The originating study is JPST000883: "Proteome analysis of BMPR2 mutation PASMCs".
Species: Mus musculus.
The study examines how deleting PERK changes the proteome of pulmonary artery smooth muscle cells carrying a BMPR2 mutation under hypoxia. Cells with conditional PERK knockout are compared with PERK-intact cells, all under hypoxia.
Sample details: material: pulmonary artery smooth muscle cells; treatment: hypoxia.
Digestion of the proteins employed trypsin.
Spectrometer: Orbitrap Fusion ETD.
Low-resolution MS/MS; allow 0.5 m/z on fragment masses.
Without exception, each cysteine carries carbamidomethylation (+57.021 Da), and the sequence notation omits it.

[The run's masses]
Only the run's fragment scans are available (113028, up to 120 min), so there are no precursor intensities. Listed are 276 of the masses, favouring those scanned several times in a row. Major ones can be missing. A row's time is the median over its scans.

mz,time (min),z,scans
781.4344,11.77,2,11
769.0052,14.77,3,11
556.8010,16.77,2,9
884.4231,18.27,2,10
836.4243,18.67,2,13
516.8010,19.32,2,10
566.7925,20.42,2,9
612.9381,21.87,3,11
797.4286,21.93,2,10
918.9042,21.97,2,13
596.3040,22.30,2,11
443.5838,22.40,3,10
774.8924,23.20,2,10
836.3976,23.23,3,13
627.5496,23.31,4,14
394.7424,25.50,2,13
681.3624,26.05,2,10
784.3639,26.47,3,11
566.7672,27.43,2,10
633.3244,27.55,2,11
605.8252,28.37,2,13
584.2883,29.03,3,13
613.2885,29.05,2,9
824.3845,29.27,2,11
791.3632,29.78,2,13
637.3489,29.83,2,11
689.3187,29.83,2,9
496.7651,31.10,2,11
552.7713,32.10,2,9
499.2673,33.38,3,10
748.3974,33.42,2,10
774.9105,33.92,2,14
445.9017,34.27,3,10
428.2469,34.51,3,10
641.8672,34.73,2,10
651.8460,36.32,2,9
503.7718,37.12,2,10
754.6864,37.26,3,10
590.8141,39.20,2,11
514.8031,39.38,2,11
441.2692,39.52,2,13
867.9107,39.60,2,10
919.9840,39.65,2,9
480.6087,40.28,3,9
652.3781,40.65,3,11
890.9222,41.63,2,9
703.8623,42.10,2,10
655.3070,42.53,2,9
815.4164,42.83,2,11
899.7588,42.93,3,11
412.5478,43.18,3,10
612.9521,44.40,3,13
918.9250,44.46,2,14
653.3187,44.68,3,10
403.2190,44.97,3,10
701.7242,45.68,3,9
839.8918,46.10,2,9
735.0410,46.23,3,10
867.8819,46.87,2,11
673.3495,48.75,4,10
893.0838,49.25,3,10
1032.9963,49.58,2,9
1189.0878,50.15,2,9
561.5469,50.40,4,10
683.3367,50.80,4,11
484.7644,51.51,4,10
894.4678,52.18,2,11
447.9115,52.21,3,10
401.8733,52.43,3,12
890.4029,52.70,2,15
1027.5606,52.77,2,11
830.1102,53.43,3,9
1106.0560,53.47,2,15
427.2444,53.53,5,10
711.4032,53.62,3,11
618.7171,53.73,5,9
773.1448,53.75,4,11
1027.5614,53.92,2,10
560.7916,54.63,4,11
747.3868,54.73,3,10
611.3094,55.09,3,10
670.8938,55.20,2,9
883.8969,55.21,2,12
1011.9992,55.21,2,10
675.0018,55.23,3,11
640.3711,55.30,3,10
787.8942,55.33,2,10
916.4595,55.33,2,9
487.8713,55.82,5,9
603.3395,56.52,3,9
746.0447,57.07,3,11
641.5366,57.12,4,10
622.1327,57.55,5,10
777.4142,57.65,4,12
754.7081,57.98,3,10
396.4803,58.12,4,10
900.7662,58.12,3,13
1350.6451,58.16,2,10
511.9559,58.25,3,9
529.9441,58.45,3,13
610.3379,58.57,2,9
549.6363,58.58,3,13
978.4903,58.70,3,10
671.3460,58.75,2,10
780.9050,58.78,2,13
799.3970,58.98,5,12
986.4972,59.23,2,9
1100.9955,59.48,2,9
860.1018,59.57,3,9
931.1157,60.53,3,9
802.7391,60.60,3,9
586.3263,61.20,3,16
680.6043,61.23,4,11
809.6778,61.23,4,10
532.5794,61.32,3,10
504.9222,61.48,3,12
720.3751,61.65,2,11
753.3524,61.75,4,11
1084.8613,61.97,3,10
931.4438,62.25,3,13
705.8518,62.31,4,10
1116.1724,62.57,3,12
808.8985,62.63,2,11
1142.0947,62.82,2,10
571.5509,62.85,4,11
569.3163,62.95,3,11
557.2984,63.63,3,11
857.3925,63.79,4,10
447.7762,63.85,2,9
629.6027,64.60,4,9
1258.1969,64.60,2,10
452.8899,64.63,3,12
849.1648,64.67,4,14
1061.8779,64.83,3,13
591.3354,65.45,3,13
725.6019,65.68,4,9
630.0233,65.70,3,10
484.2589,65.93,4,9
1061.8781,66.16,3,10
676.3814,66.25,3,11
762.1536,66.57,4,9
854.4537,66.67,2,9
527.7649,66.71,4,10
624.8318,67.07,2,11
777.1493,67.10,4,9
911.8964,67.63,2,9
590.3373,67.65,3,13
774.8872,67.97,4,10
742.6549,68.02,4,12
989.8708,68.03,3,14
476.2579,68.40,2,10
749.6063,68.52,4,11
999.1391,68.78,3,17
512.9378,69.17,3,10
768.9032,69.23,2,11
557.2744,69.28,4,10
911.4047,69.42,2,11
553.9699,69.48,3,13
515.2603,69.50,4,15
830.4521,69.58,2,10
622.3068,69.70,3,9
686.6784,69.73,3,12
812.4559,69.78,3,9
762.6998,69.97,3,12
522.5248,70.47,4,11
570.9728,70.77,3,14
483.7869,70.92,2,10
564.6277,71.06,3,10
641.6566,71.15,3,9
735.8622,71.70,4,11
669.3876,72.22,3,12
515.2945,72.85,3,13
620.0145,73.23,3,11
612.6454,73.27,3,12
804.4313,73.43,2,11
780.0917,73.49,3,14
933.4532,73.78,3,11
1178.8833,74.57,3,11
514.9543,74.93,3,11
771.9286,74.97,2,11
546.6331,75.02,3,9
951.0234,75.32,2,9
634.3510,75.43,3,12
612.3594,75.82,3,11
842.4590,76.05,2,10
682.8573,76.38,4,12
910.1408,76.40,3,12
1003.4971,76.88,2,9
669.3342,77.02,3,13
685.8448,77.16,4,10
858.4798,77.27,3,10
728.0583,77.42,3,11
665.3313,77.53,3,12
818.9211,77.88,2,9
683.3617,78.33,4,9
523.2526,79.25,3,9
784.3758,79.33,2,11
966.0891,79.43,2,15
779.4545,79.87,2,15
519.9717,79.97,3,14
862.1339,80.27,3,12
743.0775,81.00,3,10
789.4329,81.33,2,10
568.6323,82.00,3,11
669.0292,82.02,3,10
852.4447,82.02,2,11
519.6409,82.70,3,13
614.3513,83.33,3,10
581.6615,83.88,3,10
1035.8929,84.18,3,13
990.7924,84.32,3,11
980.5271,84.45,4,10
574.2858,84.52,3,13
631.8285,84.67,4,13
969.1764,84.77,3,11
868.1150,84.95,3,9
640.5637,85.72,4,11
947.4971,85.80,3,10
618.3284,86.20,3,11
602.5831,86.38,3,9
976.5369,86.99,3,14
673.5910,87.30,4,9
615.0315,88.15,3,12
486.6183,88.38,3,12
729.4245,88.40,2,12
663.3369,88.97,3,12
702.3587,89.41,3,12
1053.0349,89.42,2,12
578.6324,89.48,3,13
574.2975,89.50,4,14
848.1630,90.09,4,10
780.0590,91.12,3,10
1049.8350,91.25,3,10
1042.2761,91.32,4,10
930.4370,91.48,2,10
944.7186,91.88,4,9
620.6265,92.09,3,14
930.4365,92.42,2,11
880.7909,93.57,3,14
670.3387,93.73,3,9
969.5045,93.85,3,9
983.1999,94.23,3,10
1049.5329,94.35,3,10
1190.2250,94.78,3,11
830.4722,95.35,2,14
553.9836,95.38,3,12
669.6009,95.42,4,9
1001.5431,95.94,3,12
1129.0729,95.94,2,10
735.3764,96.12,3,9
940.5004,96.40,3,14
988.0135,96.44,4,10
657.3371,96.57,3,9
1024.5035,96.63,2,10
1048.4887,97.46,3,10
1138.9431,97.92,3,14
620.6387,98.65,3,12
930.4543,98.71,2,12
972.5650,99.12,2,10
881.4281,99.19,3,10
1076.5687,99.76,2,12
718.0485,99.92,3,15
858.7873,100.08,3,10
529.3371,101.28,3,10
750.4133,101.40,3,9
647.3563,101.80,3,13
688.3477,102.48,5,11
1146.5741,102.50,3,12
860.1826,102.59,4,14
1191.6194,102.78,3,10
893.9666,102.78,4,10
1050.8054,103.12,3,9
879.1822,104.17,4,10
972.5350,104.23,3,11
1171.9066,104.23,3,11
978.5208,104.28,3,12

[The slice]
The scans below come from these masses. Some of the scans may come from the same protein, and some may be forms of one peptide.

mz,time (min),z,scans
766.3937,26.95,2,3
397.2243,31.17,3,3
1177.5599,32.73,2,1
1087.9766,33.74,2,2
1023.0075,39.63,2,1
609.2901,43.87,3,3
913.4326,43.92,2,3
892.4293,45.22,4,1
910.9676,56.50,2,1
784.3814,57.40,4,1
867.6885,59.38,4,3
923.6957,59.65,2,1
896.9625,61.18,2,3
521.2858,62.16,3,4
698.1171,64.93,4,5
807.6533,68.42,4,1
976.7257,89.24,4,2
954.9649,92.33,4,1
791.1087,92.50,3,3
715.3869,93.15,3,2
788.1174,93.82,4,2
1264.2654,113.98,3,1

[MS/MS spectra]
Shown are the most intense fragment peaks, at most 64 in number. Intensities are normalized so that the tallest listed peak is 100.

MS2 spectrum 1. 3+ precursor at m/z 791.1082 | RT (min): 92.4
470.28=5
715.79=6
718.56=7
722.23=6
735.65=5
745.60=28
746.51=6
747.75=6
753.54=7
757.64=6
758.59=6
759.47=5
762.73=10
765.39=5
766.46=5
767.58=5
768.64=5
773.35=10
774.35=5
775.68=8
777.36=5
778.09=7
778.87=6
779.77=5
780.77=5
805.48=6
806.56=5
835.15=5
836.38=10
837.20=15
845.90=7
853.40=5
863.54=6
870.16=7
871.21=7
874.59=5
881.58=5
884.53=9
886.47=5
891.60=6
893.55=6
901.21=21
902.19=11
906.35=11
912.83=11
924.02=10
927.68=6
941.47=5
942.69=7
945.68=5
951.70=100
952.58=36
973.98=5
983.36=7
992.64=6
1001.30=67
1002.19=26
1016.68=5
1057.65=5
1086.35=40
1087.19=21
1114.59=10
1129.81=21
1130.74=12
Ranked matches:
- ISGLVTEVESLTDAVQALGNKVK: 90%
Matched peaks:
470.28=5 none
715.79=6 none
718.56=7 none
722.23=6 none
735.65=5 none
745.60=28 none
746.51=6 none
747.75=6 none
753.54=7 none
757.64=6 none
758.59=6 none
759.47=5 none
762.73=10 none
765.39=5 none
766.46=5 none
767.58=5 none
768.64=5 none
773.35=10 none
774.35=5 none
775.68=8 none
777.36=5 none
778.09=7 none
778.87=6 none
779.77=5 none
780.77=5 none
805.48=6 none
806.56=5 none
835.15=5 none
836.38=10 y_16++
837.20=15 none
845.90=7 none
853.40=5 none
863.54=6 none
870.16=7 none
871.21=7 none
874.59=5 none
881.58=5 none
884.53=9 none
886.47=5 none
891.60=6 none
893.55=6 none
901.21=21 y_17++
902.19=11 none
906.35=11 none
912.83=11 none
924.02=10 none
927.68=6 none
941.47=5 none
942.69=7 none
945.68=5 none
951.70=100 y_18++
952.58=36 none
973.98=5 none
983.36=7 none
992.64=6 none
1001.30=67 y_19++
1002.19=26 none
1016.68=5 none
1057.65=5 y_20++
1086.35=40 y_21++
1087.19=21 none
1114.59=10 none
1129.81=21 y_22++
1130.74=12 none

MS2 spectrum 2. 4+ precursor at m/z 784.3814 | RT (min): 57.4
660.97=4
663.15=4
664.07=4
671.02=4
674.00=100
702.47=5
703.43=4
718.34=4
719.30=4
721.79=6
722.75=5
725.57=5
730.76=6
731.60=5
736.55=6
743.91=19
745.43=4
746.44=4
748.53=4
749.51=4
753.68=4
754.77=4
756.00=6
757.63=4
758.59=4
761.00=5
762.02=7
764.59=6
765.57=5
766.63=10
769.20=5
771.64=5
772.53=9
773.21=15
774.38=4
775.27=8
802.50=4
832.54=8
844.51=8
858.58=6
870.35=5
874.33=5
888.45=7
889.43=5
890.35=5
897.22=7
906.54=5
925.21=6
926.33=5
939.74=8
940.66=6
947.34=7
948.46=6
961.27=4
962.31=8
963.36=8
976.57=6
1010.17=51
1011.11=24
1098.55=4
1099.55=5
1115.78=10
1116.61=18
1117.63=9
Ranked matches:
- VLDNYLTSPLPEEVDETSAEDEGISQRK: 90%
Matched peaks:
660.97=4 none
663.15=4 none
664.07=4 none
671.02=4 none
674.00=100 y_18+++
702.47=5 none
703.43=4 none
718.34=4 b_6
719.30=4 none
721.79=6 none
722.75=5 none
725.57=5 none
730.76=6 none
731.60=5 none
736.55=6 none
743.91=19 y_20+++
745.43=4 none
746.44=4 none
748.53=4 none
749.51=4 none
753.68=4 none
754.77=4 none
756.00=6 none
757.63=4 none
758.59=4 none
761.00=5 none
762.02=7 none
764.59=6 none
765.57=5 none
766.63=10 none
769.20=5 none
771.64=5 none
772.53=9 none
773.21=15 none
774.38=4 none
775.27=8 none
802.50=4 none
832.54=8 none
844.51=8 y_23+++
858.58=6 none
870.35=5 none
874.33=5 none
888.45=7 none
889.43=5 none
890.35=5 none
897.22=7 none
906.54=5 b_8
925.21=6 none
926.33=5 none
939.74=8 none
940.66=6 none
947.34=7 none
948.46=6 none
961.27=4 none
962.31=8 none
963.36=8 none
976.57=6 none
1010.17=51 y_18++
1011.11=24 none
1098.55=4 none
1099.55=5 none
1115.78=10 none
1116.61=18 b_10
1117.63=9 b_10 isotope

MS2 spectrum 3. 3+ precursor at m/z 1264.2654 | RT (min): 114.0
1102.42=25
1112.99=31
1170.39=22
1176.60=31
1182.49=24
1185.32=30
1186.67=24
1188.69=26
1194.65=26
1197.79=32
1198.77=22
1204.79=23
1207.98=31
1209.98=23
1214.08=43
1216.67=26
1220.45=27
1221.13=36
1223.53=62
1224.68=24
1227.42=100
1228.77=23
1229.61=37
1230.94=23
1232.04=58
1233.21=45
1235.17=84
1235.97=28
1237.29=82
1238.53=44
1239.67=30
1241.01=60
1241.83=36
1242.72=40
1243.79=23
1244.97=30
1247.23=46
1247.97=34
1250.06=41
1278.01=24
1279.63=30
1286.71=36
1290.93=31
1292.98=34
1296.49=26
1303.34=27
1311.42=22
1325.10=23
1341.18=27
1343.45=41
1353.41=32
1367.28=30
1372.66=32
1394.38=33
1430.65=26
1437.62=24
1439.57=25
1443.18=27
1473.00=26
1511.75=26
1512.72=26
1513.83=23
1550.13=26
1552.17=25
Ranked matches:
- DNTISFGGCAFQM[Oxidation]FLALTLGSAEDLLLSFMAYDR: 30%
- none of these: 70%
Matched peaks:
1102.42=25 none
1112.99=31 none
1170.39=22 b_11
1176.60=31 none
1182.49=24 none
1185.32=30 none
1186.67=24 none
1188.69=26 none
1194.65=26 none
1197.79=32 none
1198.77=22 none
1204.79=23 none
1207.98=31 none
1209.98=23 none
1214.08=43 none
1216.67=26 none
1220.45=27 none
1221.13=36 none
1223.53=62 none
1224.68=24 none
1227.42=100 none
1228.77=23 y_10
1229.61=37 none
1230.94=23 none
1232.04=58 none
1233.21=45 none
1235.17=84 none
1235.97=28 none
1237.29=82 none
1238.53=44 none
1239.67=30 none
1241.01=60 none
1241.83=36 none
1242.72=40 none
1243.79=23 none
1244.97=30 none
1247.23=46 y_22++
1247.97=34 none
1250.06=41 none
1278.01=24 none
1279.63=30 none
1286.71=36 none
1290.93=31 none
1292.98=34 none
1296.49=26 none
1303.34=27 none
1311.42=22 y_23++
1325.10=23 none
1341.18=27 none
1343.45=41 none
1353.41=32 none
1367.28=30 none
1372.66=32 none
1394.38=33 none
1430.65=26 none
1437.62=24 none
1439.57=25 none
1443.18=27 none
1473.00=26 none
1511.75=26 none
1512.72=26 none
1513.83=23 none
1550.13=26 none
1552.17=25 none

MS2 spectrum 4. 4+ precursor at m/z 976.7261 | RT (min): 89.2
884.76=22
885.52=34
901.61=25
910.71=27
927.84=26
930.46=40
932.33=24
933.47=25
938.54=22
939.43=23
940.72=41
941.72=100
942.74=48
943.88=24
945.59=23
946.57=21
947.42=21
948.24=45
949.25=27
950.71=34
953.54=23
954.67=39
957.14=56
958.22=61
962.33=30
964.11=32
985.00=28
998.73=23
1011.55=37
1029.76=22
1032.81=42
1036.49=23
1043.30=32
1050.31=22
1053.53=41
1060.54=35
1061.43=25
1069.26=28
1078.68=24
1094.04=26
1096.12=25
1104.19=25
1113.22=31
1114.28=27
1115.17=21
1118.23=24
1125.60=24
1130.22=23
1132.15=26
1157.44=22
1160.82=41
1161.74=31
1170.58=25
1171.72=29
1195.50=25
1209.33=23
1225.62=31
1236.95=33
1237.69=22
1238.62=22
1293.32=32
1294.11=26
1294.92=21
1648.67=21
Ranked matches:
- SGLPAPWLSLSGDDSGDLLPGGNLPPEAEPQGANAFPATS picked at isotope +1: 60%
- none of these: 40%
Matched peaks:
884.76=22 none
885.52=34 none
901.61=25 none
910.71=27 none
927.84=26 none
930.46=40 none
932.33=24 none
933.47=25 none
938.54=22 none
939.43=23 none
940.72=41 none
941.72=100 none
942.74=48 none
943.88=24 none
945.59=23 none
946.57=21 none
947.42=21 none
948.24=45 none
949.25=27 none
950.71=34 none
953.54=23 none
954.67=39 none
957.14=56 none
958.22=61 none
962.33=30 none
964.11=32 none
985.00=28 none
998.73=23 none
1011.55=37 none
1029.76=22 none
1032.81=42 none
1036.49=23 none
1043.30=32 none
1050.31=22 none
1053.53=41 none
1060.54=35 y_11
1061.43=25 y_11 isotope
1069.26=28 none
1078.68=24 none
1094.04=26 none
1096.12=25 none
1104.19=25 b_23++
1113.22=31 none
1114.28=27 none
1115.17=21 none
1118.23=24 none
1125.60=24 none
1130.22=23 none
1132.15=26 none
1157.44=22 none
1160.82=41 b_24++
1161.74=31 none
1170.58=25 none
1171.72=29 none
1195.50=25 none
1209.33=23 b_25++
1225.62=31 none
1236.95=33 none
1237.69=22 none
1238.62=22 none
1293.32=32 none
1294.11=26 none
1294.92=21 none
1648.67=21 none

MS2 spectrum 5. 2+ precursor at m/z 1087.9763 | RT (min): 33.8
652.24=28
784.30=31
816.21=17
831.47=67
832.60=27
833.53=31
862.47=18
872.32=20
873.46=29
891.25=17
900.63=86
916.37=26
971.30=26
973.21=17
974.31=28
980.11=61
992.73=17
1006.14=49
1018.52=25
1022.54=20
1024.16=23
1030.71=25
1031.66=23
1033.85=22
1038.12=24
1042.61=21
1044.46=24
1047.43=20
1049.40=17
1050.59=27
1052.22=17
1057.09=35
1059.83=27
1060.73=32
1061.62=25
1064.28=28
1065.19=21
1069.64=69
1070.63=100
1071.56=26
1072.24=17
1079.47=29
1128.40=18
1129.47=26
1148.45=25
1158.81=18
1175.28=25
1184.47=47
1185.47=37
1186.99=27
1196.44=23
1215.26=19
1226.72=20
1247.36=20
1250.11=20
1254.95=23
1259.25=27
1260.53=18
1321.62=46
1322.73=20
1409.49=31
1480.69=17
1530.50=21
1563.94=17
Ranked matches:
- SEASSFSASHHMTYFEASAK: 90%
Matched peaks:
652.24=28 y_6
784.30=31 y_14++
816.21=17 none
831.47=67 none
832.60=27 none
833.53=31 none
862.47=18 none
872.32=20 none
873.46=29 none
891.25=17 none
900.63=86 b_16++ or y_16++
916.37=26 y_8
971.30=26 none
973.21=17 none
974.31=28 none
980.11=61 y_18++
992.73=17 none
1006.14=49 none
1018.52=25 none
1022.54=20 none
1024.16=23 none
1030.71=25 none
1031.66=23 none
1033.85=22 none
1038.12=24 none
1042.61=21 none
1044.46=24 y_19++
1047.43=20 y_9
1049.40=17 none
1050.59=27 none
1052.22=17 none
1057.09=35 none
1059.83=27 none
1060.73=32 none
1061.62=25 none
1064.28=28 none
1065.19=21 none
1069.64=69 none
1070.63=100 none
1071.56=26 none
1072.24=17 none
1079.47=29 none
1128.40=18 b_11
1129.47=26 none
1148.45=25 none
1158.81=18 none
1175.28=25 none
1184.47=47 y_10
1185.47=37 y_10 isotope
1186.99=27 none
1196.44=23 none
1215.26=19 none
1226.72=20 none
1247.36=20 none
1250.11=20 none
1254.95=23 none
1259.25=27 b_12
1260.53=18 none
1321.62=46 y_11
1322.73=20 y_11 isotope
1409.49=31 none
1480.69=17 none
1530.50=21 none
1563.94=17 none

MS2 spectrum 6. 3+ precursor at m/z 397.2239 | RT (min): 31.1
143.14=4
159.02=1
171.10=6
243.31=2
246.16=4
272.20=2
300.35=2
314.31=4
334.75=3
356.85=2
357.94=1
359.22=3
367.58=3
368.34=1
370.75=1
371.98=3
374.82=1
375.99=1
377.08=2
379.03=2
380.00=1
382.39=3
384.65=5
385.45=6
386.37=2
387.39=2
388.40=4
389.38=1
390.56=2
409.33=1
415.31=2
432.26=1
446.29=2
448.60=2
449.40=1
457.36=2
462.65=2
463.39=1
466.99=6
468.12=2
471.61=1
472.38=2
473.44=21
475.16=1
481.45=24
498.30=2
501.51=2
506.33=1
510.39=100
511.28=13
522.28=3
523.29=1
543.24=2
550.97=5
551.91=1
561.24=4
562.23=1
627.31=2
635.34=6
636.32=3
Ranked matches:
- AVSFANDLKPK: 99%
Matched peaks:
143.14=4 a_2
159.02=1 none
171.10=6 b_2
243.31=2 none
246.16=4 none
272.20=2 none
300.35=2 none
314.31=4 none
334.75=3 none
356.85=2 none
357.94=1 none
359.22=3 none
367.58=3 none
368.34=1 none
370.75=1 none
371.98=3 none
374.82=1 none
375.99=1 none
377.08=2 none
379.03=2 none
380.00=1 none
382.39=3 none
384.65=5 none
385.45=6 none
386.37=2 none
387.39=2 none
388.40=4 none
389.38=1 none
390.56=2 none
409.33=1 none
415.31=2 none
432.26=1 none
446.29=2 none
448.60=2 none
449.40=1 none
457.36=2 none
462.65=2 none
463.39=1 none
466.99=6 y_8++
468.12=2 none
471.61=1 none
472.38=2 none
473.44=21 b_9++
475.16=1 none
481.45=24 none
498.30=2 none
501.51=2 none
506.33=1 none
510.39=100 y_9++
511.28=13 none
522.28=3 b_10++
523.29=1 none
543.24=2 none
550.97=5 none
551.91=1 none
561.24=4 none
562.23=1 none
627.31=2 none
635.34=6 none
636.32=3 none

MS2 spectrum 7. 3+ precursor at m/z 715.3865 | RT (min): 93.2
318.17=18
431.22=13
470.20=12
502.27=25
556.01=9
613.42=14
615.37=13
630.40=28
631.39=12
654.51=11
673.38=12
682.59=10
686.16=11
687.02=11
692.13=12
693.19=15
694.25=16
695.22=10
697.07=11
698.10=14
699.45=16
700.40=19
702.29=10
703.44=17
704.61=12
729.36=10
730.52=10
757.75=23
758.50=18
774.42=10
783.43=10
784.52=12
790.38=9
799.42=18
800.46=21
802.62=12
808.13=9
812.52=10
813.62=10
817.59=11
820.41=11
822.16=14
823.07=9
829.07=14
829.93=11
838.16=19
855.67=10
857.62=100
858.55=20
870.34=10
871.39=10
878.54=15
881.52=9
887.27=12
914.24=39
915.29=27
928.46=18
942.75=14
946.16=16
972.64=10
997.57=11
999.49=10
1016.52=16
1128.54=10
Ranked matches:
- ISGLVTEVESLTDAVQALGNK: 99%
Matched peaks:
318.17=18 y_3
431.22=13 y_4
470.20=12 b_5
502.27=25 y_5
556.01=9 none
613.42=14 none
615.37=13 b_12++
630.40=28 y_6
631.39=12 y_6 isotope
654.51=11 none
673.38=12 none
682.59=10 none
686.16=11 none
687.02=11 none
692.13=12 none
693.19=15 none
694.25=16 none
695.22=10 none
697.07=11 none
698.10=14 none
699.45=16 none
700.40=19 b_7
702.29=10 none
703.44=17 none
704.61=12 none
729.36=10 y_7
730.52=10 none
757.75=23 none
758.50=18 none
774.42=10 none
783.43=10 y_8-NH3
784.52=12 none
790.38=9 none
799.42=18 b_8
800.46=21 y_8
802.62=12 none
808.13=9 none
812.52=10 none
813.62=10 none
817.59=11 none
820.41=11 none
822.16=14 b_16++
823.07=9 none
829.07=14 none
829.93=11 none
838.16=19 y_16++
855.67=10 none
857.62=100 b_17++
858.55=20 none
870.34=10 none
871.39=10 none
878.54=15 none
881.52=9 none
887.27=12 none
914.24=39 b_18++
915.29=27 none
928.46=18 b_9
942.75=14 b_19++
946.16=16 none
972.64=10 y_19++
997.57=11 none
999.49=10 b_20++ or y_10-NH3
1016.52=16 y_10
1128.54=10 b_11

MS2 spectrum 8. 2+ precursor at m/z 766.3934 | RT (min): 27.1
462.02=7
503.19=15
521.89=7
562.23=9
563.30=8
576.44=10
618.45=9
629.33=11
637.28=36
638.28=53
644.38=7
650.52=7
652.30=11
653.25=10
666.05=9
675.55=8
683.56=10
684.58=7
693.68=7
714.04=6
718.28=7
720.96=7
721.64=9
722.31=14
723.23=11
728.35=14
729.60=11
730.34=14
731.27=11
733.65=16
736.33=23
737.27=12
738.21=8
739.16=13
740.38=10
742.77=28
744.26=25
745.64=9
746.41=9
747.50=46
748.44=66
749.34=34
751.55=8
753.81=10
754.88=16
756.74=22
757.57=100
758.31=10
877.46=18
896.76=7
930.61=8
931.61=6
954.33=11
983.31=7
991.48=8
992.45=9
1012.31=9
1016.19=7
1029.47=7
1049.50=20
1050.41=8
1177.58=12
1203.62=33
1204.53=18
Ranked matches:
- GPSLKGDLGASSPSMK: 95%
Matched peaks:
462.02=7 none
503.19=15 none
521.89=7 none
562.23=9 none
563.30=8 none
576.44=10 none
618.45=9 none
629.33=11 none
637.28=36 b_7-H2O
638.28=53 b_7-NH3
644.38=7 none
650.52=7 none
652.30=11 none
653.25=10 none
666.05=9 none
675.55=8 none
683.56=10 none
684.58=7 none
693.68=7 none
714.04=6 none
718.28=7 none
720.96=7 none
721.64=9 none
722.31=14 none
723.23=11 none
728.35=14 none
729.60=11 none
730.34=14 none
731.27=11 none
733.65=16 none
736.33=23 none
737.27=12 none
738.21=8 none
739.16=13 none
740.38=10 none
742.77=28 none
744.26=25 none
745.64=9 none
746.41=9 none
747.50=46 none
748.44=66 none
749.34=34 none
751.55=8 b_8-NH3
753.81=10 none
754.88=16 none
756.74=22 none
757.57=100 parent-H2O++
758.31=10 none
877.46=18 y_9
896.76=7 none
930.61=8 none
931.61=6 none
954.33=11 none
983.31=7 none
991.48=8 none
992.45=9 y_10
1012.31=9 none
1016.19=7 none
1029.47=7 none
1049.50=20 y_11
1050.41=8 y_11 isotope
1177.58=12 y_12
1203.62=33 none
1204.53=18 none

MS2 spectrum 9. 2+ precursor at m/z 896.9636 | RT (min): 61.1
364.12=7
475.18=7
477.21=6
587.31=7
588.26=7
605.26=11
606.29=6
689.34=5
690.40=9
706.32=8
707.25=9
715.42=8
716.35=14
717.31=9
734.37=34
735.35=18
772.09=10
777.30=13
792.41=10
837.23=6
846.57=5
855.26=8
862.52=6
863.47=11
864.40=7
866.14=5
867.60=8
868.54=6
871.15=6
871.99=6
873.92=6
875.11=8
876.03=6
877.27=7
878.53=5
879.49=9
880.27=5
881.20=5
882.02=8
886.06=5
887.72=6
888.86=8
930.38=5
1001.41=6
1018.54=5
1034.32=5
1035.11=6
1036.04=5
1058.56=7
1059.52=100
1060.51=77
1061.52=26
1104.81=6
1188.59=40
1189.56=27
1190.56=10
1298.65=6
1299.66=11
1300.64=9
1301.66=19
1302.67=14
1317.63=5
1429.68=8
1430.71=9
Ranked matches:
- [Gln->pyro-Glu]-QHEVEEAANILTATRK: 90%
Matched peaks:
364.12=7 none
475.18=7 y_4
477.21=6 b_4
587.31=7 none
588.26=7 none
605.26=11 none
606.29=6 none
689.34=5 y_6
690.40=9 none
706.32=8 none
707.25=9 a_6
715.42=8 none
716.35=14 none
717.31=9 none
734.37=34 none
735.35=18 none
772.09=10 none
777.30=13 none
792.41=10 none
837.23=6 none
846.57=5 none
855.26=8 none
862.52=6 none
863.47=11 none
864.40=7 none
866.14=5 none
867.60=8 none
868.54=6 none
871.15=6 none
871.99=6 none
873.92=6 none
875.11=8 none
876.03=6 none
877.27=7 b_8
878.53=5 none
879.49=9 none
880.27=5 none
881.20=5 none
882.02=8 none
886.06=5 none
887.72=6 none
888.86=8 none
930.38=5 none
1001.41=6 none
1018.54=5 none
1034.32=5 none
1035.11=6 none
1036.04=5 none
1058.56=7 y_10
1059.52=100 none
1060.51=77 none
1061.52=26 none
1104.81=6 none
1188.59=40 none
1189.56=27 none
1190.56=10 none
1298.65=6 y_12-H2O
1299.66=11 y_12-NH3
1300.64=9 none
1301.66=19 b_12-NH3
1302.67=14 b_12-NH3 isotope
1317.63=5 none
1429.68=8 none
1430.71=9 none

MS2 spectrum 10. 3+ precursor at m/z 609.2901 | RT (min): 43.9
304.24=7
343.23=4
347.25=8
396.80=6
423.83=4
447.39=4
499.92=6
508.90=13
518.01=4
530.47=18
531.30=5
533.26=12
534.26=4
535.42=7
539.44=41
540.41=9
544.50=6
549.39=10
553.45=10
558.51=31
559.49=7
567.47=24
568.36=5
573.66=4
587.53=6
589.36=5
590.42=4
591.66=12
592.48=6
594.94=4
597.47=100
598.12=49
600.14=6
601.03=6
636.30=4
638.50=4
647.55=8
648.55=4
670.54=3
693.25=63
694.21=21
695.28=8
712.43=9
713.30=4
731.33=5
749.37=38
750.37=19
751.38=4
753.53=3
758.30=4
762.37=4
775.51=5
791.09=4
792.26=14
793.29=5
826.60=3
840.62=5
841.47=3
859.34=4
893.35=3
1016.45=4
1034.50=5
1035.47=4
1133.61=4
Ranked matches:
- KFWSSLPSTVCNDER: 99%
Matched peaks:
304.24=7 y_2
343.23=4 none
347.25=8 none
396.80=6 none
423.83=4 b_7++
447.39=4 y_7++
499.92=6 none
508.90=13 b_9-H2O++
518.01=4 b_9++
530.47=18 y_9-H2O++
531.30=5 none
533.26=12 y_4
534.26=4 y_4 isotope
535.42=7 none
539.44=41 y_9++
540.41=9 none
544.50=6 none
549.39=10 b_4
553.45=10 none
558.51=31 b_10-H2O++
559.49=7 none
567.47=24 b_10++
568.36=5 none
573.66=4 none
587.53=6 none
589.36=5 none
590.42=4 none
591.66=12 none
592.48=6 none
594.94=4 none
597.47=100 none
598.12=49 none
600.14=6 none
601.03=6 none
636.30=4 b_5
638.50=4 none
647.55=8 b_11++
648.55=4 none
670.54=3 none
693.25=63 y_5
694.21=21 y_5 isotope
695.28=8 none
712.43=9 none
713.30=4 none
731.33=5 none
749.37=38 b_6
750.37=19 b_6 isotope
751.38=4 none
753.53=3 none
758.30=4 none
762.37=4 none
775.51=5 none
791.09=4 none
792.26=14 y_6
793.29=5 y_6 isotope
826.60=3 b_14++
840.62=5 none
841.47=3 none
859.34=4 none
893.35=3 y_7
1016.45=4 none
1034.50=5 b_9
1035.47=4 b_9 isotope
1133.61=4 b_10

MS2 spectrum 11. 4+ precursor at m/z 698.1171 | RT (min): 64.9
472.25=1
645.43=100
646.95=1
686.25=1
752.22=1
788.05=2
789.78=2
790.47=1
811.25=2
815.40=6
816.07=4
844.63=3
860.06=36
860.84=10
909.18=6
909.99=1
Ranked matches:
- YQQKPGSSPKPWIYGTSNLASGVPAR: 90%
Matched peaks:
472.25=1 none
645.43=100 b_5
646.95=1 none
686.25=1 none
752.22=1 none
788.05=2 none
789.78=2 none
790.47=1 none
811.25=2 none
815.40=6 none
816.07=4 none
844.63=3 none
860.06=36 none
860.84=10 none
909.18=6 y_17++
909.99=1 none

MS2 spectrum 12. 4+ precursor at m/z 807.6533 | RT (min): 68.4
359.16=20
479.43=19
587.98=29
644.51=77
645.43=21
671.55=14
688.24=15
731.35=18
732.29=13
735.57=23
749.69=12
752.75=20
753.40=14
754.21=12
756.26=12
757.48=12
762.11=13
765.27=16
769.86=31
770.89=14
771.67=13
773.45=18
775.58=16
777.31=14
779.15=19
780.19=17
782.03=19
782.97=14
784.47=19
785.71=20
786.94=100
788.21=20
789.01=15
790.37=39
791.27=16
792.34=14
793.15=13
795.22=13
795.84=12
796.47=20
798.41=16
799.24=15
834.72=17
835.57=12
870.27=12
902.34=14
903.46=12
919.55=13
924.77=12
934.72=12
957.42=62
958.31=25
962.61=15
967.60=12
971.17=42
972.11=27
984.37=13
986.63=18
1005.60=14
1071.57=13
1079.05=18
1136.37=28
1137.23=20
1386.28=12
Ranked matches:
- MQHLNPDPQLIPDQITTDVNPECLVSPR: 90%
Matched peaks:
359.16=20 y_3
479.43=19 y_8++
587.98=29 b_10++
644.51=77 b_11++
645.43=21 none
671.55=14 none
688.24=15 none
731.35=18 y_6
732.29=13 none
735.57=23 none
749.69=12 none
752.75=20 none
753.40=14 none
754.21=12 none
756.26=12 none
757.48=12 none
762.11=13 none
765.27=16 none
769.86=31 none
770.89=14 none
771.67=13 none
773.45=18 none
775.58=16 none
777.31=14 none
779.15=19 none
780.19=17 none
782.03=19 none
782.97=14 none
784.47=19 none
785.71=20 none
786.94=100 none
788.21=20 none
789.01=15 none
790.37=39 none
791.27=16 none
792.34=14 none
793.15=13 none
795.22=13 none
795.84=12 none
796.47=20 none
798.41=16 none
799.24=15 none
834.72=17 none
835.57=12 none
870.27=12 none
902.34=14 none
903.46=12 none
919.55=13 none
924.77=12 none
934.72=12 none
957.42=62 y_8
958.31=25 y_8 isotope
962.61=15 none
967.60=12 none
971.17=42 y_17++
972.11=27 none
984.37=13 none
986.63=18 none
1005.60=14 none
1071.57=13 y_9
1079.05=18 b_19++
1136.37=28 b_20++
1137.23=20 none
1386.28=12 none

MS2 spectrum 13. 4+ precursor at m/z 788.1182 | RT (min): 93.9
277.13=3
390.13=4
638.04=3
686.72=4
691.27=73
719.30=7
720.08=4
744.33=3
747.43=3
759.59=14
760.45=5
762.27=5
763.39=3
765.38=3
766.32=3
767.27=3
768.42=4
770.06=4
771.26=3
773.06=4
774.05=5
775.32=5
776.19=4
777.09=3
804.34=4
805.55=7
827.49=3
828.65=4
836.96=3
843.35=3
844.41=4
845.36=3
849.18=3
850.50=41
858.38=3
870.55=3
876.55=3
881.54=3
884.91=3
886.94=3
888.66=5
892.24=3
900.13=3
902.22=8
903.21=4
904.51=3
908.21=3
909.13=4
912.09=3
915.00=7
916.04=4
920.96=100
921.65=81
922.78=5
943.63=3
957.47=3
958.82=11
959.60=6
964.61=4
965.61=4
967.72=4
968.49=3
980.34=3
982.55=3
Ranked matches:
- EFIPDPQGSNMMFAFFAQHFTHQFFK: 90%
Matched peaks:
277.13=3 none
390.13=4 b_3
638.04=3 none
686.72=4 none
691.27=73 none
719.30=7 none
720.08=4 none
744.33=3 none
747.43=3 none
759.59=14 none
760.45=5 none
762.27=5 none
763.39=3 none
765.38=3 none
766.32=3 none
767.27=3 none
768.42=4 none
770.06=4 none
771.26=3 none
773.06=4 none
774.05=5 none
775.32=5 none
776.19=4 none
777.09=3 none
804.34=4 none
805.55=7 none
827.49=3 b_7
828.65=4 none
836.96=3 none
843.35=3 none
844.41=4 none
845.36=3 none
849.18=3 none
850.50=41 y_21+++
858.38=3 none
870.55=3 none
876.55=3 none
881.54=3 none
884.91=3 none
886.94=3 none
888.66=5 none
892.24=3 none
900.13=3 none
902.22=8 none
903.21=4 none
904.51=3 none
908.21=3 none
909.13=4 none
912.09=3 none
915.00=7 none
916.04=4 none
920.96=100 y_23+++
921.65=81 b_16-H2O++
922.78=5 none
943.63=3 none
957.47=3 none
958.82=11 y_24+++ or y_15-H2O++
959.60=6 none
964.61=4 none
965.61=4 none
967.72=4 none
968.49=3 none
980.34=3 none
982.55=3 none

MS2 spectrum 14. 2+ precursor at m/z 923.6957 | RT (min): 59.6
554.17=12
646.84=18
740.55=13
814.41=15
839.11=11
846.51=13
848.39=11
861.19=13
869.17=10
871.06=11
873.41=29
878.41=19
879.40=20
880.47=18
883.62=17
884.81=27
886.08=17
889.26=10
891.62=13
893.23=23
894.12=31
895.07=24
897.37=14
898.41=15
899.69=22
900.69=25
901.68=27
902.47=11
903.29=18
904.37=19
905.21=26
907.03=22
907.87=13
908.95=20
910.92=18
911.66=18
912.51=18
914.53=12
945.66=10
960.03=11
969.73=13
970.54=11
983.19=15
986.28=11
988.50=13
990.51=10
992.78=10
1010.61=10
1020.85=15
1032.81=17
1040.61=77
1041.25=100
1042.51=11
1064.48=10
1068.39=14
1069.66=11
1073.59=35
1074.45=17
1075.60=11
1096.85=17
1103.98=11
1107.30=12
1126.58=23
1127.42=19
Ranked matches: unidentified

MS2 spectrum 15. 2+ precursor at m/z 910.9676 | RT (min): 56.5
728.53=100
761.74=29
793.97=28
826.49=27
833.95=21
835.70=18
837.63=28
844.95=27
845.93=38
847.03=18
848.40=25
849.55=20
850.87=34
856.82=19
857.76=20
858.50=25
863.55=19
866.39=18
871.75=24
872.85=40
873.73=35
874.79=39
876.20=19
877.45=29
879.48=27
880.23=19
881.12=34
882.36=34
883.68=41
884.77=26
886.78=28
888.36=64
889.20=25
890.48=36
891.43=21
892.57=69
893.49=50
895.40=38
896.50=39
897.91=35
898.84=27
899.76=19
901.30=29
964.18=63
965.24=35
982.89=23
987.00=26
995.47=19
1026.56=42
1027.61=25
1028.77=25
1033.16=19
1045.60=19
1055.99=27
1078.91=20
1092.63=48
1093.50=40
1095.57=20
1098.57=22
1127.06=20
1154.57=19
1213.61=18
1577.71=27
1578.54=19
Ranked matches:
- FSMPGFKAEGPEVSLPK: 90%
Matched peaks:
728.53=100 y_14++
761.74=29 none
793.97=28 y_15++
826.49=27 y_8
833.95=21 none
835.70=18 none
837.63=28 y_16++
844.95=27 none
845.93=38 none
847.03=18 none
848.40=25 b_8-H2O
849.55=20 none
850.87=34 none
856.82=19 none
857.76=20 none
858.50=25 none
863.55=19 none
866.39=18 b_8
871.75=24 none
872.85=40 none
873.73=35 none
874.79=39 none
876.20=19 none
877.45=29 none
879.48=27 none
880.23=19 none
881.12=34 none
882.36=34 none
883.68=41 none
884.77=26 none
886.78=28 none
888.36=64 none
889.20=25 none
890.48=36 none
891.43=21 none
892.57=69 none
893.49=50 none
895.40=38 none
896.50=39 none
897.91=35 none
898.84=27 none
899.76=19 none
901.30=29 none
964.18=63 none
965.24=35 none
982.89=23 none
987.00=26 none
995.47=19 b_9
1026.56=42 y_10
1027.61=25 y_10 isotope
1028.77=25 none
1033.16=19 none
1045.60=19 none
1055.99=27 none
1078.91=20 none
1092.63=48 none
1093.50=40 none
1095.57=20 none
1098.57=22 none
1127.06=20 none
1154.57=19 y_11
1213.61=18 none
1577.71=27 b_15
1578.54=19 b_15 isotope

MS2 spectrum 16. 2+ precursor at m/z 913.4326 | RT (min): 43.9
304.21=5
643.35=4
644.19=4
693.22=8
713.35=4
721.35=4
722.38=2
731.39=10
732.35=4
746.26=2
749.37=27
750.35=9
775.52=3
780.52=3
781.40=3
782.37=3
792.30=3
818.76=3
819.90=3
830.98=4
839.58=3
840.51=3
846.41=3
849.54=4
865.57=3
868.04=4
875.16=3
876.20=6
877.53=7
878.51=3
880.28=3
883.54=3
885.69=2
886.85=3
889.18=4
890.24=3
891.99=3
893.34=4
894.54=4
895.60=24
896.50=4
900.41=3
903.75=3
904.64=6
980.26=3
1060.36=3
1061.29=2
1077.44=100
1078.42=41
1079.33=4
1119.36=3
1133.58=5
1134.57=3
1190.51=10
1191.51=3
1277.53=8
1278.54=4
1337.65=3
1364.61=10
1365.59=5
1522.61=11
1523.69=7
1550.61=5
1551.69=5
Same neutral mass as scan 10, at another charge and at about the same time. The peaks in common include that scan's b_6, b_10, y_2, y_5, y_6 and y_7.
Ranked matches:
- KFWSSLPSTVCNDER: 99%
Matched peaks:
304.21=5 y_2
643.35=4 none
644.19=4 none
693.22=8 y_5
713.35=4 none
721.35=4 a_6
722.38=2 none
731.39=10 b_6-H2O
732.35=4 none
746.26=2 none
749.37=27 b_6
750.35=9 b_6 isotope
775.52=3 none
780.52=3 none
781.40=3 none
782.37=3 none
792.30=3 y_6
818.76=3 none
819.90=3 none
830.98=4 none
839.58=3 none
840.51=3 none
846.41=3 b_7
849.54=4 y_14++
865.57=3 none
868.04=4 none
875.16=3 none
876.20=6 none
877.53=7 none
878.51=3 none
880.28=3 none
883.54=3 none
885.69=2 none
886.85=3 none
889.18=4 none
890.24=3 none
891.99=3 none
893.34=4 y_7
894.54=4 none
895.60=24 none
896.50=4 none
900.41=3 none
903.75=3 none
904.64=6 none
980.26=3 none
1060.36=3 y_9-NH3
1061.29=2 y_9-NH3 isotope
1077.44=100 y_9
1078.42=41 y_9 isotope
1079.33=4 none
1119.36=3 none
1133.58=5 b_10
1134.57=3 b_10 isotope
1190.51=10 y_10
1191.51=3 y_10 isotope
1277.53=8 y_11
1278.54=4 y_11 isotope
1337.65=3 none
1364.61=10 y_12
1365.59=5 y_12 isotope
1522.61=11 b_13
1523.69=7 b_13 isotope
1550.61=5 y_13
1551.69=5 y_13 isotope

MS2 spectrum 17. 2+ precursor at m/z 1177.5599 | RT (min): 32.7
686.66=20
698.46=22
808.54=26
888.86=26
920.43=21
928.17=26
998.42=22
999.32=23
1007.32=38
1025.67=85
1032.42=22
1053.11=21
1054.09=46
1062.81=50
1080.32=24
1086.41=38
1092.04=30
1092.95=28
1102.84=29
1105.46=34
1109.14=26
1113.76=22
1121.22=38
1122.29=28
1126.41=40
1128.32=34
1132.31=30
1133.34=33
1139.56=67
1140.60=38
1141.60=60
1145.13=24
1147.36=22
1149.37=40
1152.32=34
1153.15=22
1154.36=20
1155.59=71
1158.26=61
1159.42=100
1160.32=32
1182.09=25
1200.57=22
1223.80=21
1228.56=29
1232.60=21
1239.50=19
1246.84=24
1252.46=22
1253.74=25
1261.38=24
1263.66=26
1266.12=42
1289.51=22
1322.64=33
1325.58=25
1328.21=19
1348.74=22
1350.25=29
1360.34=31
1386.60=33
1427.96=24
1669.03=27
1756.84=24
Ranked matches:
- TEMKQEREPVGTCFLQDGTK: 90%
Matched peaks:
686.66=20 none
698.46=22 none
808.54=26 y_7
888.86=26 none
920.43=21 none
928.17=26 none
998.42=22 none
999.32=23 none
1007.32=38 none
1025.67=85 b_17++
1032.42=22 b_8
1053.11=21 none
1054.09=46 b_18++
1062.81=50 y_18++
1080.32=24 none
1086.41=38 none
1092.04=30 none
1092.95=28 none
1102.84=29 none
1105.46=34 none
1109.14=26 none
1113.76=22 none
1121.22=38 none
1122.29=28 none
1126.41=40 y_10
1128.32=34 none
1132.31=30 none
1133.34=33 none
1139.56=67 none
1140.60=38 none
1141.60=60 none
1145.13=24 none
1147.36=22 none
1149.37=40 none
1152.32=34 none
1153.15=22 none
1154.36=20 none
1155.59=71 none
1158.26=61 none
1159.42=100 none
1160.32=32 none
1182.09=25 none
1200.57=22 a_10
1223.80=21 none
1228.56=29 b_10
1232.60=21 none
1239.50=19 none
1246.84=24 none
1252.46=22 none
1253.74=25 none
1261.38=24 none
1263.66=26 none
1266.12=42 none
1289.51=22 none
1322.64=33 y_12
1325.58=25 none
1328.21=19 none
1348.74=22 none
1350.25=29 none
1360.34=31 none
1386.60=33 b_12
1427.96=24 none
1669.03=27 none
1756.84=24 none

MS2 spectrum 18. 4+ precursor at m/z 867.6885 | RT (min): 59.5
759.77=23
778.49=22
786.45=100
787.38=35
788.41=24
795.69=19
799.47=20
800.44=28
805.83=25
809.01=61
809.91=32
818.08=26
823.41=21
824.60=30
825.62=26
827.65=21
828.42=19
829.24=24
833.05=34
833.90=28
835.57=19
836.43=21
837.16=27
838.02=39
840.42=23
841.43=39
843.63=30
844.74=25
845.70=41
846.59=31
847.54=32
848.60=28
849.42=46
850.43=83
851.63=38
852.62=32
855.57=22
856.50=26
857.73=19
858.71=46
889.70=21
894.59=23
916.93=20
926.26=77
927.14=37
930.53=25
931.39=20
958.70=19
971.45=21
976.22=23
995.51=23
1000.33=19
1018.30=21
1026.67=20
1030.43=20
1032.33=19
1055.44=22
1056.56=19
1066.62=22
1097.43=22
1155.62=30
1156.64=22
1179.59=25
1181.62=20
Ranked matches:
- YSFKGPHLVQSDGTVPFWAHAGNAIPSADQIR picked at isotope +1: 45%
- none of these: 55%
Matched peaks:
759.77=23 none
778.49=22 none
786.45=100 y_7
787.38=35 y_7 isotope
788.41=24 none
795.69=19 none
799.47=20 none
800.44=28 none
805.83=25 none
809.01=61 b_15++
809.91=32 none
818.08=26 none
823.41=21 none
824.60=30 none
825.62=26 none
827.65=21 none
828.42=19 none
829.24=24 none
833.05=34 none
833.90=28 none
835.57=19 none
836.43=21 none
837.16=27 none
838.02=39 none
840.42=23 none
841.43=39 none
843.63=30 none
844.74=25 none
845.70=41 none
846.59=31 none
847.54=32 none
848.60=28 none
849.42=46 none
850.43=83 none
851.63=38 none
852.62=32 none
855.57=22 none
856.50=26 none
857.73=19 none
858.71=46 none
889.70=21 none
894.59=23 none
916.93=20 none
926.26=77 y_17++
927.14=37 none
930.53=25 b_8
931.39=20 none
958.70=19 none
971.45=21 none
976.22=23 none
995.51=23 none
1000.33=19 none
1018.30=21 none
1026.67=20 none
1030.43=20 none
1032.33=19 none
1055.44=22 none
1056.56=19 none
1066.62=22 none
1097.43=22 none
1155.62=30 y_22++
1156.64=22 none
1179.59=25 none
1181.62=20 none

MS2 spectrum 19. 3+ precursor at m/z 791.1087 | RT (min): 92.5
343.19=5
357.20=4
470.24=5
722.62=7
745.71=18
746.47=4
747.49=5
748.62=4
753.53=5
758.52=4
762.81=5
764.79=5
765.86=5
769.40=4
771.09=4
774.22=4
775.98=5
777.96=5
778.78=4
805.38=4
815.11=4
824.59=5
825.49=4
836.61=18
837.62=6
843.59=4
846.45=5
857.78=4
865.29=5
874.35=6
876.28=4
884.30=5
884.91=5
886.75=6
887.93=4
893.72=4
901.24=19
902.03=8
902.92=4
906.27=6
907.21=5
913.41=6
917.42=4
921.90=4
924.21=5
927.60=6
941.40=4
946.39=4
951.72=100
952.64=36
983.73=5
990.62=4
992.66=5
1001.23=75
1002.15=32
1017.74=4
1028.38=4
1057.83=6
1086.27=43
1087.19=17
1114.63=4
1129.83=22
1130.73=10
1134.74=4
The same precursor as scan 1 and at about the same time. The peaks in common include that scan's y_16++, y_17++, y_18++, y_19++, y_21++ and y_22++.
Ranked matches:
- ISGLVTEVESLTDAVQALGNKVK: 90%
Matched peaks:
343.19=5 none
357.20=4 none
470.24=5 none
722.62=7 none
745.71=18 none
746.47=4 none
747.49=5 none
748.62=4 none
753.53=5 none
758.52=4 none
762.81=5 none
764.79=5 none
765.86=5 none
769.40=4 none
771.09=4 none
774.22=4 none
775.98=5 none
777.96=5 none
778.78=4 none
805.38=4 none
815.11=4 none
824.59=5 none
825.49=4 none
836.61=18 y_16++
837.62=6 none
843.59=4 none
846.45=5 none
857.78=4 none
865.29=5 none
874.35=6 none
876.28=4 none
884.30=5 none
884.91=5 none
886.75=6 none
887.93=4 none
893.72=4 none
901.24=19 y_17++
902.03=8 none
902.92=4 none
906.27=6 none
907.21=5 none
913.41=6 none
917.42=4 none
921.90=4 none
924.21=5 none
927.60=6 none
941.40=4 none
946.39=4 none
951.72=100 y_18++
952.64=36 none
983.73=5 none
990.62=4 none
992.66=5 none
1001.23=75 y_19++
1002.15=32 none
1017.74=4 none
1028.38=4 none
1057.83=6 none
1086.27=43 y_21++
1087.19=17 none
1114.63=4 none
1129.83=22 y_22++
1130.73=10 none
1134.74=4 none

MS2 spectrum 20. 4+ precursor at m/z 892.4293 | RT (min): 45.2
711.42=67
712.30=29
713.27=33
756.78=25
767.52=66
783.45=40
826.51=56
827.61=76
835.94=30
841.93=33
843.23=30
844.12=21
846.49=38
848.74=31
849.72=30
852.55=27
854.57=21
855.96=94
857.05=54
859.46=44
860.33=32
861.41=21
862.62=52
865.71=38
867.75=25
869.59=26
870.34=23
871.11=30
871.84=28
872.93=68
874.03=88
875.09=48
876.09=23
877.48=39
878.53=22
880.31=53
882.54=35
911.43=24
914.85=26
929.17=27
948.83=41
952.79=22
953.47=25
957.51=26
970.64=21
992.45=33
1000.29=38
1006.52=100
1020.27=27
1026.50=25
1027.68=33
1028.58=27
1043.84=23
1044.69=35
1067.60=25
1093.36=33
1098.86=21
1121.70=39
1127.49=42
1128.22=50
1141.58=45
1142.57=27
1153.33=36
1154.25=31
Ranked matches:
- SVSYNPQHVHIYSASWGPDDDGKTVDGPAPLTR: 99%
Matched peaks:
711.42=67 y_7
712.30=29 y_7 isotope
713.27=33 none
756.78=25 none
767.52=66 none
783.45=40 none
826.51=56 y_8
827.61=76 y_16++
835.94=30 b_15++
841.93=33 none
843.23=30 none
844.12=21 none
846.49=38 none
848.74=31 none
849.72=30 none
852.55=27 none
854.57=21 none
855.96=94 y_17++
857.05=54 none
859.46=44 none
860.33=32 none
861.41=21 none
862.62=52 none
865.71=38 none
867.75=25 none
869.59=26 none
870.34=23 none
871.11=30 none
871.84=28 none
872.93=68 none
874.03=88 none
875.09=48 none
876.09=23 none
877.48=39 none
878.53=22 none
880.31=53 none
882.54=35 none
911.43=24 none
914.85=26 none
929.17=27 b_16++
948.83=41 none
952.79=22 none
953.47=25 none
957.51=26 b_17++
970.64=21 none
992.45=33 y_19++
1000.29=38 none
1006.52=100 none
1020.27=27 none
1026.50=25 y_10
1027.68=33 none
1028.58=27 none
1043.84=23 none
1044.69=35 none
1067.60=25 none
1093.36=33 none
1098.86=21 none
1121.70=39 none
1127.49=42 none
1128.22=50 none
1141.58=45 none
1142.57=27 none
1153.33=36 y_22++
1154.25=31 none

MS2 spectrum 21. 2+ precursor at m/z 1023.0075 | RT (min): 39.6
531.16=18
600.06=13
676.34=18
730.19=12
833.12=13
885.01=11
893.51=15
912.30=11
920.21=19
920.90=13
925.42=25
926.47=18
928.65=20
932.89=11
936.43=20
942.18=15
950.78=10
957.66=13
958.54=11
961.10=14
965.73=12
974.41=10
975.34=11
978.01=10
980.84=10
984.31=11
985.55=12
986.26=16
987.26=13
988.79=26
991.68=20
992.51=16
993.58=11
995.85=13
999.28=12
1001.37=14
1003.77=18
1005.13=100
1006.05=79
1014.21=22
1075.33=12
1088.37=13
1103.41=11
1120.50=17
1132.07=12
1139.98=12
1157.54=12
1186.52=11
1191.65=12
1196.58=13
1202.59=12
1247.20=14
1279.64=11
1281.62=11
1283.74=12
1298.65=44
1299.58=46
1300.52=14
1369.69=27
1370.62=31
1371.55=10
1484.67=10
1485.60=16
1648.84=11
Ranked matches:
- GFNKNDAPLYEINGDHLK: 90%
Matched peaks:
531.16=18 none
600.06=13 none
676.34=18 b_6
730.19=12 none
833.12=13 none
885.01=11 none
893.51=15 none
912.30=11 none
920.21=19 none
920.90=13 y_16++
925.42=25 y_8
926.47=18 y_8 isotope
928.65=20 none
932.89=11 none
936.43=20 none
942.18=15 none
950.78=10 none
957.66=13 none
958.54=11 none
961.10=14 none
965.73=12 none
974.41=10 none
975.34=11 none
978.01=10 none
980.84=10 none
984.31=11 none
985.55=12 none
986.26=16 none
987.26=13 none
988.79=26 none
991.68=20 none
992.51=16 none
993.58=11 none
995.85=13 none
999.28=12 none
1001.37=14 none
1003.77=18 none
1005.13=100 none
1006.05=79 none
1014.21=22 parent-H2O++
1075.33=12 none
1088.37=13 none
1103.41=11 b_10-NH3
1120.50=17 b_10
1132.07=12 none
1139.98=12 none
1157.54=12 none
1186.52=11 none
1191.65=12 none
1196.58=13 none
1202.59=12 none
1247.20=14 none
1279.64=11 none
1281.62=11 y_11-NH3
1283.74=12 none
1298.65=44 y_11
1299.58=46 none
1300.52=14 none
1369.69=27 y_12
1370.62=31 none
1371.55=10 none
1484.67=10 y_13
1485.60=16 none
1648.84=11 b_15

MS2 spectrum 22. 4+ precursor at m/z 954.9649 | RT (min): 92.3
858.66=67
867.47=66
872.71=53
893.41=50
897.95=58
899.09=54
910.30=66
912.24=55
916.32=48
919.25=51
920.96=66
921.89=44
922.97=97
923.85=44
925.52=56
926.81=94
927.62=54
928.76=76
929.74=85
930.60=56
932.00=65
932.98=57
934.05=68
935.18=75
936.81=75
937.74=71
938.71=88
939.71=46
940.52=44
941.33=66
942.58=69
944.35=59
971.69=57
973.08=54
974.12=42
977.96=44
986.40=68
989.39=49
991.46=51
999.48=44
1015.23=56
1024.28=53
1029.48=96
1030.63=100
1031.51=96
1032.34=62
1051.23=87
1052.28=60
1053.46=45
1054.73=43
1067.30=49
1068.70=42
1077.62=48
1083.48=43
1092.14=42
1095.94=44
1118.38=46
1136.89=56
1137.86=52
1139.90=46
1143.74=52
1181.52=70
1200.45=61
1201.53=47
Ranked matches:
- SMLQSLSQNPDLAAQMMLNNPLFAGNPQLQEQMR picked at isotope +1: 25%
- none of these: 75%
Matched peaks:
858.66=67 none
867.47=66 none
872.71=53 none
893.41=50 none
897.95=58 none
899.09=54 none
910.30=66 none
912.24=55 none
916.32=48 none
919.25=51 none
920.96=66 none
921.89=44 none
922.97=97 none
923.85=44 none
925.52=56 none
926.81=94 none
927.62=54 none
928.76=76 none
929.74=85 none
930.60=56 none
932.00=65 none
932.98=57 none
934.05=68 none
935.18=75 none
936.81=75 none
937.74=71 none
938.71=88 none
939.71=46 none
940.52=44 none
941.33=66 none
942.58=69 none
944.35=59 none
971.69=57 none
973.08=54 none
974.12=42 none
977.96=44 none
986.40=68 none
989.39=49 b_9
991.46=51 none
999.48=44 none
1015.23=56 none
1024.28=53 none
1029.48=96 y_8
1030.63=100 none
1031.51=96 none
1032.34=62 none
1051.23=87 none
1052.28=60 none
1053.46=45 none
1054.73=43 none
1067.30=49 none
1068.70=42 none
1077.62=48 none
1083.48=43 none
1092.14=42 none
1095.94=44 none
1118.38=46 none
1136.89=56 none
1137.86=52 none
1139.90=46 none
1143.74=52 none
1181.52=70 none
1200.45=61 y_10
1201.53=47 none

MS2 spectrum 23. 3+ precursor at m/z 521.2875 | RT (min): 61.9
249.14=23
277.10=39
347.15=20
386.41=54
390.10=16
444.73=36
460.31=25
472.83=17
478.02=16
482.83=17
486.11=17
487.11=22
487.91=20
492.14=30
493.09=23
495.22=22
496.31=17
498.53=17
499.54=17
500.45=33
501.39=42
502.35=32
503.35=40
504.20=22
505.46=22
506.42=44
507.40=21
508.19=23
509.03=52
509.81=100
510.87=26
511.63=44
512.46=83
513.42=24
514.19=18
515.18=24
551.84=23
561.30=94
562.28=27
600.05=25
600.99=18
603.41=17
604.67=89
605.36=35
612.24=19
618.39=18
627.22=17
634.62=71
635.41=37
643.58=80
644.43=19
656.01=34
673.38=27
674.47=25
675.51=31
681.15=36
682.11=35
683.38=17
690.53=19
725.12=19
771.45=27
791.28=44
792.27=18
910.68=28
Ranked matches:
- IYIGDDNPLTLTVK: 99%
Matched peaks:
249.14=23 a_2
277.10=39 b_2
347.15=20 y_3
386.41=54 y_7++
390.10=16 b_3
444.73=36 b_8++
460.31=25 y_4
472.83=17 none
478.02=16 none
482.83=17 none
486.11=17 none
487.11=22 none
487.91=20 none
492.14=30 none
493.09=23 none
495.22=22 none
496.31=17 none
498.53=17 none
499.54=17 none
500.45=33 none
501.39=42 none
502.35=32 none
503.35=40 none
504.20=22 none
505.46=22 none
506.42=44 none
507.40=21 none
508.19=23 none
509.03=52 none
509.81=100 none
510.87=26 none
511.63=44 none
512.46=83 none
513.42=24 none
514.19=18 none
515.18=24 none
551.84=23 b_10++
561.30=94 y_5
562.28=27 none
600.05=25 none
600.99=18 none
603.41=17 none
604.67=89 none
605.36=35 none
612.24=19 none
618.39=18 none
627.22=17 none
634.62=71 none
635.41=37 none
643.58=80 y_12++
644.43=19 none
656.01=34 none
673.38=27 none
674.47=25 none
675.51=31 none
681.15=36 none
682.11=35 none
683.38=17 none
690.53=19 none
725.12=19 y_13++
771.45=27 y_7
791.28=44 b_7
792.27=18 b_7 isotope
910.68=28 none

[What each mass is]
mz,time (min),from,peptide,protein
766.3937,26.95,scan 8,GPSLKGDLGASSPSMK,Ahnak
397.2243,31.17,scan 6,AVSFANDLKPK,Ikbip
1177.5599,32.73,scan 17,TEMKQEREPVGTCFLQDGTK,Itgav
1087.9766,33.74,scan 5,SEASSFSASHHMTYFEASAK,Rras
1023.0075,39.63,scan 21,GFNKNDAPLYEINGDHLK,Gpc4
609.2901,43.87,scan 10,KFWSSLPSTVCNDER,Gpc4
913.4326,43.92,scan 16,KFWSSLPSTVCNDER,Gpc4
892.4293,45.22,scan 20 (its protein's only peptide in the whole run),SVSYNPQHVHIYSASWGPDDDGKTVDGPAPLTR,Pcsk5 (rests on one peptide)
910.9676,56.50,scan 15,FSMPGFKAEGPEVSLPK,Ahnak
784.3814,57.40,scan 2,VLDNYLTSPLPEEVDETSAEDEGISQRK,Clic1
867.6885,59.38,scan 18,YSFKGPHLVQSDGTVPFWAHAGNAIPSADQIR picked at isotope +1 (only a guess),"Lman1, if the peptide is right"
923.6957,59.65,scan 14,not assigned,-
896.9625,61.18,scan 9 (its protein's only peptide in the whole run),[Gln->pyro-Glu]-QHEVEEAANILTATRK,Acap2 (rests on one peptide)
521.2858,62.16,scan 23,IYIGDDNPLTLTVK,Itgav
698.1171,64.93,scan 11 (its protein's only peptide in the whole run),YQQKPGSSPKPWIYGTSNLASGVPAR,Igkv4-54 (rests on one peptide)
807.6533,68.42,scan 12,MQHLNPDPQLIPDQITTDVNPECLVSPR,Fermt2
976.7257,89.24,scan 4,SGLPAPWLSLSGDDSGDLLPGGNLPPEAEPQGANAFPATS picked at isotope +1 (uncertain),"Fcgrt, if the peptide is right"
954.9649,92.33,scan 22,SMLQSLSQNPDLAAQMMLNNPLFAGNPQLQEQMR picked at isotope +1 (only a guess),"Ubqln1, if the peptide is right"
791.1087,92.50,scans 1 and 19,ISGLVTEVESLTDAVQALGNKVK,Ikbip
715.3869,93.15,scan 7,ISGLVTEVESLTDAVQALGNK,Ikbip
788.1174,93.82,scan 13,EFIPDPQGSNMMFAFFAQHFTHQFFK,Ptgs2
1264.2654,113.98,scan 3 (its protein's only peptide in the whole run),DNTISFGGCAFQM[Oxidation]FLALTLGSAEDLLLSFMAYDR (only a guess),"Or2ag13, if the peptide is right (rests on one peptide)"

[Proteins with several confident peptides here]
- Scans 1, 6, 7 and 19: 3 peptides of Isoform 2 of Inhibitor of nuclear factor kappa-B kinase-interacting protein (Ikbip, Q9DBZ1-2). These scans cover residues 179-201 and 270-280 of its 345 residues.
- Scans 8 and 15: 2 peptides of AHNAK nucleoprotein (Ahnak, E9Q616). These scans cover residues 1261-1277 and 5088-5103 of its 5656 residues.
- Scans 10, 16 and 21: 2 peptides of Glypican-4 (Gpc4, P51655). These scans cover residues 41-58 and 398-412 of its 557 residues.
- Scans 17 and 23: 2 peptides of Integrin alpha-V (Itgav, P43406). These scans cover residues 146-165 and 647-660 of its 1044 residues.